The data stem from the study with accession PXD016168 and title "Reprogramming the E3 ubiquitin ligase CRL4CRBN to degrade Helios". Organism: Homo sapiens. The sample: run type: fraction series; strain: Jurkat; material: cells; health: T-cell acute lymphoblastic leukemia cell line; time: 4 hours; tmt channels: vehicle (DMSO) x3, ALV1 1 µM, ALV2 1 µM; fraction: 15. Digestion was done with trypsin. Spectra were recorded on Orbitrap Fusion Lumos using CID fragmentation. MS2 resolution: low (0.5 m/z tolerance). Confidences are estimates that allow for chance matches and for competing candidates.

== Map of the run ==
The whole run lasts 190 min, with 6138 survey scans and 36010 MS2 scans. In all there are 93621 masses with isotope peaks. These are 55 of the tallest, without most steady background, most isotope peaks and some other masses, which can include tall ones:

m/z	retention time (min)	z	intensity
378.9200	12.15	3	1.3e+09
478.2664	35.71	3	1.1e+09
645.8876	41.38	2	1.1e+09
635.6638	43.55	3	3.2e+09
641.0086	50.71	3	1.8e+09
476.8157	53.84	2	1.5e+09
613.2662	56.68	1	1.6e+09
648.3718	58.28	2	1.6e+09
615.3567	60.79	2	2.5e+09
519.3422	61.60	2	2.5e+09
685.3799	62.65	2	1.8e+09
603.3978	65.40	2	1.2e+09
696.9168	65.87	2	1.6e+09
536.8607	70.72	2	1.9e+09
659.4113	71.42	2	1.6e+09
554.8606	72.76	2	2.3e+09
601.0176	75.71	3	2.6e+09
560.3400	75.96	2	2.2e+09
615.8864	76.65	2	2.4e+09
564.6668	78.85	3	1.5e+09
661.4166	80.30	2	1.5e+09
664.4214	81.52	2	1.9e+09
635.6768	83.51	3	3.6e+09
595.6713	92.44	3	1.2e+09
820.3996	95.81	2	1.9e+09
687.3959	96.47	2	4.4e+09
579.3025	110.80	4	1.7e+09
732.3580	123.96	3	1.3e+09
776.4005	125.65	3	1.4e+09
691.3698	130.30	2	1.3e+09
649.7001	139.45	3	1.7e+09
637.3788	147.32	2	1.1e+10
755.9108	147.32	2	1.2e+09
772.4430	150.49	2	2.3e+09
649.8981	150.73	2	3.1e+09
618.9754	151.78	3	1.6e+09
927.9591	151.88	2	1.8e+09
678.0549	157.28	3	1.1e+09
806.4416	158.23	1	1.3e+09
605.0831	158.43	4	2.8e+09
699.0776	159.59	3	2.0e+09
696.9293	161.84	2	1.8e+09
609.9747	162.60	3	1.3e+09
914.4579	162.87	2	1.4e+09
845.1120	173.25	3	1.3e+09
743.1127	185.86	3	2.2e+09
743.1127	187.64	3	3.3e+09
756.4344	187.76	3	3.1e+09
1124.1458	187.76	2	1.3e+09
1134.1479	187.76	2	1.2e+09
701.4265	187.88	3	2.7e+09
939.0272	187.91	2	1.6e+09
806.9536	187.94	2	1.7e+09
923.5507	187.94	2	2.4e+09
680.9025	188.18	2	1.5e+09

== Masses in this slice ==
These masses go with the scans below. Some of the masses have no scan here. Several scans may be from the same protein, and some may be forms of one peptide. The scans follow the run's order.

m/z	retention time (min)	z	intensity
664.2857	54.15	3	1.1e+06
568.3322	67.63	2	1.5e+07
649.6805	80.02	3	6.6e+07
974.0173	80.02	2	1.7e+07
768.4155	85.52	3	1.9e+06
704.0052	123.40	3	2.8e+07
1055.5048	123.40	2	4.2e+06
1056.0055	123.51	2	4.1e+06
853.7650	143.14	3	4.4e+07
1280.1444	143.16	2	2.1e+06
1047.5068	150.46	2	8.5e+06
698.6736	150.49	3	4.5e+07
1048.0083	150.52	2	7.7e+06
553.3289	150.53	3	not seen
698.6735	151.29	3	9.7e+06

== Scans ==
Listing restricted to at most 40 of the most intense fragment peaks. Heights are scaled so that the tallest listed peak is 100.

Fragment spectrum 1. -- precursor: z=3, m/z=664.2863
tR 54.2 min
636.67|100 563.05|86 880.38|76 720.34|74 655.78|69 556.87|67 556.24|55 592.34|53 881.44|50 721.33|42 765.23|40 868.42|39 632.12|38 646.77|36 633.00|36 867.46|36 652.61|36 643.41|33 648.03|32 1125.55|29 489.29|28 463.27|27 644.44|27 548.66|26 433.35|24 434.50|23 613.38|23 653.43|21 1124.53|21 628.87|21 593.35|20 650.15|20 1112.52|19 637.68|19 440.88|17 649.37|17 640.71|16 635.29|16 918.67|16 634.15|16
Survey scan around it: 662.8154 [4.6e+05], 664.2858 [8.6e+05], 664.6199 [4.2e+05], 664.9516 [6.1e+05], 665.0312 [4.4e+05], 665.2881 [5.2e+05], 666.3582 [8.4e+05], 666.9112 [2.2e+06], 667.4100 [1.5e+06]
Assigned peaks: 463.27 y3 +C(+57.02)QR, 592.34 y4 +E, 867.46 y6 +FQ, 556.24 y8 2+ +PF, 880.38 b5, 440.88 b5 2+, 489.29 b6 2+ +P, 1124.53 b7 +F, 563.05 b7 2+, 765.23 b10 2+ +FQE, 636.67 y9 2+ or b8 2+, 720.34 y5 or b4, 593.35 y4 M+1, 881.44 b5 M+1
Proposed sequence: (+229.16)-QC(+57.02)SDC(+57.02)PFFQEC(+57.02)QR
Match confidence: fairly high, 90%
Protein: Guanine nucleotide exchange factor DBS (MCF2L, O15068)

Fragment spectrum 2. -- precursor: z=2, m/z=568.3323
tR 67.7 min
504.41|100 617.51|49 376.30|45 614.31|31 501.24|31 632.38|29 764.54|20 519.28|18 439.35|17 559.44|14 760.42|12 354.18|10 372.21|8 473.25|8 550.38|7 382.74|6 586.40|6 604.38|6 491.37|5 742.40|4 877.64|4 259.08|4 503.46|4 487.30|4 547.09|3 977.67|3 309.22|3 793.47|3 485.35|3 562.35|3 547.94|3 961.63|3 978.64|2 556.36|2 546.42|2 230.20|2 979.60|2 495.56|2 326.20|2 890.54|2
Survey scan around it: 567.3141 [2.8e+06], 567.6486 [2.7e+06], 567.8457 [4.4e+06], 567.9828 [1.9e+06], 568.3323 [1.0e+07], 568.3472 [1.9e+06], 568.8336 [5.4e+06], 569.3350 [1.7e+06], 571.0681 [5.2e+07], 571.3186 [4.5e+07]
Assigned peaks: 376.30 y1 +K(+229.16), 504.41 y2 +Q, 617.51 y3 +I, 764.54 y4 +F, 877.64 y5 +L, 439.35 y5 2+, 259.08 b2 +EE, 372.21 b3 +L, 519.28 b4 +F, 632.38 b5 +I, 760.42 b6 +Q, 487.30 y2-NH3, 354.18 b3-H2O, 501.24 b4-H2O, 614.31 b5-H2O, 742.40 b6-H2O, 491.37 a4, 604.38 a5, 559.44 p-H2O 2+
Proposed sequence: EELFIQK(+229.16)
Match confidence: high, 99%
Protein: Serine/threonine-protein phosphatase 2A 56 kDa regulatory subunit delta isoform (PPP2R5D, Q14738)

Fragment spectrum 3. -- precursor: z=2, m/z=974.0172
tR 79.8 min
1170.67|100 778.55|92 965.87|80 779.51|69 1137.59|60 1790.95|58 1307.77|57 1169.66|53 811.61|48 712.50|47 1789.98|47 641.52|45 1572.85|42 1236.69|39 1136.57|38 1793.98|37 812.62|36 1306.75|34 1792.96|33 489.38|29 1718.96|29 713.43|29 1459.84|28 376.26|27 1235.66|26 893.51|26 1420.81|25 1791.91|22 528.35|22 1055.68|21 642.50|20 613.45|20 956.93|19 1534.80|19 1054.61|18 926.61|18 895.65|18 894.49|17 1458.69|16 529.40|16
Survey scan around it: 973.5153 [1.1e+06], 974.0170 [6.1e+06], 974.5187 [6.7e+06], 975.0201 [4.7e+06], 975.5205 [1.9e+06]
Assigned peaks: 376.26 y1 +K(+229.16), 489.38 y2 +L, 778.55 y4 +C(+57.02)E, 893.51 y5 +D, 1136.57 y7 +NE, 1235.66 y8 +V, 1306.75 y9 +A, 528.35 b3 +(+229.16)-PSN, 641.52 b4 +L, 712.50 b5 +A, 811.61 b6 +V, 1054.61 b8 +NE, 1169.66 b9 +D, 1458.69 b11 +C(+57.02)E, 613.45 a4, 642.50 b4 M+1, 894.49 y5 M+1
Proposed sequence: (+229.16)-PSNLAVNEDC(+57.02)ELK(+229.16)
Match confidence: high, 99%
Protein: Mitogen-activated protein kinase 14 (MAPK14, Q16539)

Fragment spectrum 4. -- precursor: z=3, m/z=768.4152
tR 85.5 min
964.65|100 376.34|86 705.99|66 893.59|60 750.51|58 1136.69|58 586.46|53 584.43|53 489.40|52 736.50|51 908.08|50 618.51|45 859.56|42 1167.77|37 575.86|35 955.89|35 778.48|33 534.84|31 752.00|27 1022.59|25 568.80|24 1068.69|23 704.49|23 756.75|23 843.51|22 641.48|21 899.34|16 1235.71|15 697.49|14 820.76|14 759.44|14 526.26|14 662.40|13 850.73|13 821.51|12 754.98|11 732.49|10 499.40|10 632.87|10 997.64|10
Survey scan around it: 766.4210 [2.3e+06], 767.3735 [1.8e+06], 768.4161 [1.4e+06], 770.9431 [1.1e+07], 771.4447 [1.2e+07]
Compared with scan 3, the neutral mass is about 356.20 Da heavier. Shared peaks include that scan's y1, y2, y4, y5, y7 and y8. Moved by the same mass: that scan's b4 to 997.64 (b7 here), b5 to 1068.69 (b8 here), b6 to 1167.77 (b9 here).
Assigned peaks: 376.34 y1 +K(+229.16), 489.40 y2 +L, 618.51 y3 +E, 778.48 y4 +C(+57.02), 893.59 y5 +D, 1022.59 y6 +E, 1136.69 y7 +N, 568.80 y7 2+, 1235.71 y8 +V, 859.56 y13 2+, 586.46 b3 +DLK(+229.16), 997.64 b7, 499.40 b7 2+, 1068.69 b8 +A, 534.84 b8 2+, 1167.77 b9 +V, 584.43 b9 2+, 641.48 b10 2+ +N, 705.99 b11 2+ +E, 843.51 b13 2+ +DC(+57.02), 908.08 b14 2+ +E, 964.65 b15 2+ +L, 850.73 y13-H2O 2+
Proposed sequence: DLK(+229.16)PSNLAVNEDC(+57.02)ELK(+229.16)
Match confidence: high, 99%
Protein: Mitogen-activated protein kinase 14 (MAPK14, Q16539)

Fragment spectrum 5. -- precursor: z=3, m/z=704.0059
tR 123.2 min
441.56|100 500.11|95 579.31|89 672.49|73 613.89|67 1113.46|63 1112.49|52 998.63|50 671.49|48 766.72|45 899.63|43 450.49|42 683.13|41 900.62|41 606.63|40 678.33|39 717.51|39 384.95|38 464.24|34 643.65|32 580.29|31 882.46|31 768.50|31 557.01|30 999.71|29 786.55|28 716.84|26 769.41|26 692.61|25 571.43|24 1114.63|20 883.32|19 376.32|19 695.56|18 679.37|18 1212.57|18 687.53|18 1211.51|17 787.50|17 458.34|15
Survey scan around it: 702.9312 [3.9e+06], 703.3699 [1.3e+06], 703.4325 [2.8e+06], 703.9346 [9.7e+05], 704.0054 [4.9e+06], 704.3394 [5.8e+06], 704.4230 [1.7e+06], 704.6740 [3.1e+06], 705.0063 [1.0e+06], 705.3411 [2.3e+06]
Assigned peaks: 464.24 y3 +C(+57.02)ER, 579.31 y4 +D, 678.33 y5 +V, 882.46 y7 +GM(+15.99), 1112.49 y9 +DD, 557.01 y9 2+, 1211.51 y10 +V, 606.63 y10 2+, 458.34 b2 +(+229.16)-EV, 571.43 b3 +L, 786.55 b5 +QS, 899.63 b6 +L, 998.63 b7 +V, 643.65 b10 2+ +DDG, 716.84 b11 2+ +M(+15.99), 766.72 b12 2+ +V, 768.50 b5-H2O, 580.29 y4 M+1, 679.37 y5 M+1, 787.50 b5 M+1, 883.32 y7 M+1, 999.71 b7 M+1
Proposed sequence: (+229.16)-EVLQSLVDDGM(+15.99)VDC(+57.02)ER
Match confidence: high, 99%
Protein: Meiotic nuclear division protein 1 homolog (MND1, Q9BWT6)

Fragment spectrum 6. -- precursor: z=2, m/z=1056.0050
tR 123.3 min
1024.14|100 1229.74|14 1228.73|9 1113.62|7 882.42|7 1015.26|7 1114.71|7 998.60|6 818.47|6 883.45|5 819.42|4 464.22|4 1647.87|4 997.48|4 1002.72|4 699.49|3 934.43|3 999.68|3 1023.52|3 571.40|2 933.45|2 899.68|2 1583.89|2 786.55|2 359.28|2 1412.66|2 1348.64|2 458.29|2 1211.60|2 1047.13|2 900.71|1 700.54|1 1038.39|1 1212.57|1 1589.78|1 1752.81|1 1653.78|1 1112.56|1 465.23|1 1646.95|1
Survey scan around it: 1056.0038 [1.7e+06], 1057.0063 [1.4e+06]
Assigned peaks: 464.22 y3 +C(+57.02)ER, 882.42 y7, 997.48 y8 +D, 359.28 b1 +(+229.16)-E, 571.40 b3 +VL, 699.49 b4 +Q, 786.55 b5 +S, 899.68 b6 +L, 998.60 b7 +V, 1113.62 b8 +D, 1228.73 b9 +D, 1646.95 b13, 465.23 y3 M+1, 700.54 b4 M+1, 900.71 b6 M+1, 999.68 b7 M+1
Proposed sequence: (+229.16)-EVLQSLVDDGM(+15.99)VDC(+57.02)ER picked at isotope +1
Match confidence: high, 99%
Protein: Meiotic nuclear division protein 1 homolog (MND1, Q9BWT6)

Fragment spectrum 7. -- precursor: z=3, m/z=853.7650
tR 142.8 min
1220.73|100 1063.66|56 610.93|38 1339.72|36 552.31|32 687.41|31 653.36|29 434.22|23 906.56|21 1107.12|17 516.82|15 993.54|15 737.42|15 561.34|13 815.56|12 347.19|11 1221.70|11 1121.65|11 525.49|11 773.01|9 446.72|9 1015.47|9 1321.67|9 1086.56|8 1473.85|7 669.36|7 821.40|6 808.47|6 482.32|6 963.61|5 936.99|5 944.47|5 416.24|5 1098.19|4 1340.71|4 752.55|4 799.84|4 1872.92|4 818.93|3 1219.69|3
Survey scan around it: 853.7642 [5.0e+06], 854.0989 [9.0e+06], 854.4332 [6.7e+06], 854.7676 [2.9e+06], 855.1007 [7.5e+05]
Assigned peaks: 347.19 y4, 434.22 y5 +S, 687.41 y8 +PGV, 815.56 y9 +Q, 944.47 y10 +E, 1015.47 y11 +A, 1086.56 y12 +A, 1339.72 y15 +PGV, 821.40 b5, 446.72 b6 2+ +A, 963.61 b7 +A, 482.32 b7 2+, 1121.65 b9 +SA, 561.34 b9 2+, 1220.73 b10 +V, 610.93 b10 2+, 1473.85 b13 +PGV, 737.42 b13 2+, 773.01 b14 2+ +A, 808.47 b15 2+ +A, 1872.92 b17 +EQ, 936.99 b17 2+, 1063.66 b20 2+ +PGV, 1107.12 b21 2+ +S, 416.24 y5-H2O, 669.36 y8-H2O, 1321.67 y15-H2O, 1098.19 b21-H2O 2+, 1221.70 b10 M+1, 1340.71 y15 M+1
Proposed sequence: (+229.16)-IADYEAASAVPGVAAEQPGVSPSGS
Match confidence: fairly high, 90%
Protein: Mitochondrial import inner membrane translocase subunit Tim10 B (TIMM10B, Q9Y5J6)

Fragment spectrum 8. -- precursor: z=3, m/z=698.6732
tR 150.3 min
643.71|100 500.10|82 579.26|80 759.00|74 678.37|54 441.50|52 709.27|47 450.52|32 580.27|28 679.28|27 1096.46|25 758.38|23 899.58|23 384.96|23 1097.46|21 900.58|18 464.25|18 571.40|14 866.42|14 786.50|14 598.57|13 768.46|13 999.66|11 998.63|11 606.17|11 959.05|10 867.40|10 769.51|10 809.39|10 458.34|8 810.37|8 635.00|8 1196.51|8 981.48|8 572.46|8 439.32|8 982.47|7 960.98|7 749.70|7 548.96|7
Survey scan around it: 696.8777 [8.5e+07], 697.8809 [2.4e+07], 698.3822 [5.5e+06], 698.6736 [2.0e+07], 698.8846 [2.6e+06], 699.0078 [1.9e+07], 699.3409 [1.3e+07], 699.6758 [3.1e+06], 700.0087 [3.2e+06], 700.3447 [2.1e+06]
Compared with scan 5, this peptide measures about 16.00 Da lighter. Recurring here: that scan's b3, b5, b6, b7, b10 2+, y3, y4 and y5. Moved by the same mass, divided by the ion's charge: that scan's b11 2+ to 709.27, b12 2+ to 758.38, y7 to 866.42, y9 to 1096.46, y10 2+ to 598.57.
Assigned peaks: 464.25 y3 +C(+57.02)ER, 579.26 y4 +D, 678.37 y5 +V, 809.39 y6 +M, 866.42 y7 +G, 981.48 y8 +D, 1096.46 y9 +D, 598.57 y10 2+ +V, 458.34 b2 +(+229.16)-EV, 571.40 b3 +L, 786.50 b5 +QS, 899.58 b6 +L, 450.52 b6 2+, 998.63 b7 +V, 500.10 b7 2+, 643.71 b10 2+ +DDG, 709.27 b11 2+ +M, 758.38 b12 2+ +V, 768.46 b5-H2O, 749.70 b12-H2O 2+, 580.27 y4 M+1, 679.28 y5 M+1, 1097.46 y9 M+1
Proposed sequence: (+229.16)-EVLQSLVDDGMVDC(+57.02)ER
Match confidence: high, 99%
Protein: Meiotic nuclear division protein 1 homolog (MND1, Q9BWT6)

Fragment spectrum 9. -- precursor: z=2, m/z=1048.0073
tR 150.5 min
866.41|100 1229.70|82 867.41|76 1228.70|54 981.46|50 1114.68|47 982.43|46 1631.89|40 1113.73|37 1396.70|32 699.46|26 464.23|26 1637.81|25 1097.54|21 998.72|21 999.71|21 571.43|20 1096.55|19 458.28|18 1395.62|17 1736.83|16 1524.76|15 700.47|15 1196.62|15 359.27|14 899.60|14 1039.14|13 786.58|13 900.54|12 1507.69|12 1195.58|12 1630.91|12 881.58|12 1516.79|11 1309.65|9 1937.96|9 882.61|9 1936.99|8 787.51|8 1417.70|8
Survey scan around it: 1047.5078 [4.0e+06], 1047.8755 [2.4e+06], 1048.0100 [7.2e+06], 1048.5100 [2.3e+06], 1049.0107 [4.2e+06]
Relative to scan 8, this peptide measures about 1.00 Da heavier. The peaks in common include that scan's b2, b3, y3, y7, y8 and y9.
Assigned peaks: 464.23 y3 +C(+57.02)ER, 866.41 y7, 981.46 y8 +D, 1096.55 y9 +D, 1195.58 y10 +V, 1395.62 y12 +SL, 1524.76 y13 +Q(+0.98), 1637.81 y14 +L, 1736.83 y15 +V, 359.27 b1 +(+229.16)-E, 458.28 b2 +V, 571.43 b3 +L, 700.47 b4 +Q(+0.98), 787.51 b5 +S, 900.54 b6 +L, 1114.68 b8 +VD, 1229.70 b9 +D, 1417.70 b11 +GM, 1516.79 b12 +V, 1631.89 b13 +D, 1507.69 y13-NH3, 1039.14 p-H2O 2+
Proposed sequence: (+229.16)-EVLQ(+0.98)SLVDDGMVDC(+57.02)ER
Match confidence: medium, 75%
Lower-ranked matches: (+229.16)-EVLQSLVDDGMVDC(+57.02)ER picked at isotope +1, very low, 15%
The 1 Da shift has two readings: isotope or deamidation.
Protein: Meiotic nuclear division protein 1 homolog (MND1, Q9BWT6)

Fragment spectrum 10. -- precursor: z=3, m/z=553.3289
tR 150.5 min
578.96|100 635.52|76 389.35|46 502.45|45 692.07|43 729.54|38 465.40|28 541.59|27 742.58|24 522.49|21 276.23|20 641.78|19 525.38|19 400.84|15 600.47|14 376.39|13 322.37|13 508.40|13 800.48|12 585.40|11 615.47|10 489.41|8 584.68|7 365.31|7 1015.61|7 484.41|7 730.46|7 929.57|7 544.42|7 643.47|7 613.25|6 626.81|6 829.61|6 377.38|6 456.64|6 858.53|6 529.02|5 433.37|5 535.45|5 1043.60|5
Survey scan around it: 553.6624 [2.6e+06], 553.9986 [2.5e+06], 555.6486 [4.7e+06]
Assigned peaks: 276.23 y2 +TR, 389.35 y3 +L, 502.45 y4 +L, 615.47 y5 +L, 858.53 y7 +EN, 600.47 b4, 800.48 b6 +EA, 400.84 b6 2+, 1043.60 b8 +EN, 522.49 b8 2+, 578.96 b9 2+ +L, 635.52 b10 2+ +L, 692.07 b11 2+ +L, 742.58 b12 2+ +T, 465.40 y8 2+ or b7 2+, 729.54 y6 or b5
Proposed sequence: (+229.16)-ITGVEAENLLLTR
Match confidence: high, 99%
Protein: Tyrosine-protein phosphatase non-receptor type 11 (PTPN11, Q06124)

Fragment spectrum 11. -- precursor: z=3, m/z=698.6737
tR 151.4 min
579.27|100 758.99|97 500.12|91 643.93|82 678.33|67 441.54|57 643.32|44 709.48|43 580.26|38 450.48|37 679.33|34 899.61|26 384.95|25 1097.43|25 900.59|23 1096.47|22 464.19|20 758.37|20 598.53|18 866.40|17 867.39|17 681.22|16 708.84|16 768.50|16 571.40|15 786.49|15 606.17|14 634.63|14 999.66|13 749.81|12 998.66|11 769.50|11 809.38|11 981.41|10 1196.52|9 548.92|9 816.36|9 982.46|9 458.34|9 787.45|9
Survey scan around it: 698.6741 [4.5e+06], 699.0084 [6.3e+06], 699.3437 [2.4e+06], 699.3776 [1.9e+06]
The same precursor as scan 8. Shared peaks include scan 8's y3, y4, y5, y6, y7, y8, y9 and y10 2+.
Assigned peaks: 464.19 y3 +C(+57.02)ER, 579.27 y4 +D, 678.33 y5 +V, 809.38 y6 +M, 866.40 y7 +G, 981.41 y8 +D, 1096.47 y9 +D, 548.92 y9 2+, 598.53 y10 2+ +V, 458.34 b2 +(+229.16)-EV, 571.40 b3 +L, 786.49 b5 +QS, 899.61 b6 +L, 450.48 b6 2+, 998.66 b7 +V, 643.32 b10 2+ +DDG, 708.84 b11 2+ +M, 758.37 b12 2+ +V, 816.36 b13 2+ +D, 768.50 b5-H2O, 634.63 b10-H2O 2+, 580.26 y4 M+1, 679.33 y5 M+1, 787.45 b5 M+1
Proposed sequence: (+229.16)-EVLQSLVDDGMVDC(+57.02)ER
Match confidence: high, 99%
Protein: Meiotic nuclear division protein 1 homolog (MND1, Q9BWT6)

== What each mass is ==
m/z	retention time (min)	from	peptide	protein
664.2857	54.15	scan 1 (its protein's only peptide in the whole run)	(+229.16)-QC(+57.02)SDC(+57.02)PFFQEC(+57.02)QR	MCF2L (rests on one peptide)
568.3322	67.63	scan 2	EELFIQK(+229.16)	PPP2R5D
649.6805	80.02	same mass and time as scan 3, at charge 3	(+229.16)-PSNLAVNEDC(+57.02)ELK(+229.16)	MAPK14
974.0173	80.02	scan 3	(+229.16)-PSNLAVNEDC(+57.02)ELK(+229.16)	MAPK14
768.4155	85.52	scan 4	DLK(+229.16)PSNLAVNEDC(+57.02)ELK(+229.16)	MAPK14
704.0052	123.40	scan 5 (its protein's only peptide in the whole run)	(+229.16)-EVLQSLVDDGM(+15.99)VDC(+57.02)ER	MND1 (rests on one peptide)
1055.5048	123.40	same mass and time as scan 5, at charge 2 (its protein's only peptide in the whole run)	(+229.16)-EVLQSLVDDGM(+15.99)VDC(+57.02)ER	MND1 (rests on one peptide)
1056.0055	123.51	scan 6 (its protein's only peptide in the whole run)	(+229.16)-EVLQSLVDDGM(+15.99)VDC(+57.02)ER picked at isotope +1	MND1 (rests on one peptide)
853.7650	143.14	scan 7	(+229.16)-IADYEAASAVPGVAAEQPGVSPSGS	TIMM10B
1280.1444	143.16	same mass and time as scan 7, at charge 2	(+229.16)-IADYEAASAVPGVAAEQPGVSPSGS	TIMM10B
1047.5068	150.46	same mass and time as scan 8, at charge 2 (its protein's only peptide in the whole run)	(+229.16)-EVLQSLVDDGMVDC(+57.02)ER	MND1 (rests on one peptide)
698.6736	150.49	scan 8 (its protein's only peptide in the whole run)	(+229.16)-EVLQSLVDDGMVDC(+57.02)ER	MND1 (rests on one peptide)
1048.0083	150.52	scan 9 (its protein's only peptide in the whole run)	(+229.16)-EVLQ(+0.98)SLVDDGMVDC(+57.02)ER (uncertain)	MND1 (rests on one peptide)
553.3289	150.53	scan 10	(+229.16)-ITGVEAENLLLTR	PTPN11
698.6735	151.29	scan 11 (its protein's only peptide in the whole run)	(+229.16)-EVLQSLVDDGMVDC(+57.02)ER	MND1 (rests on one peptide)

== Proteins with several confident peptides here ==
- Scans 3 and 4: 2 peptides of Mitogen-activated protein kinase 14 (MAPK14, Q16539). These scans cover residues 150-165 of its 360 residues.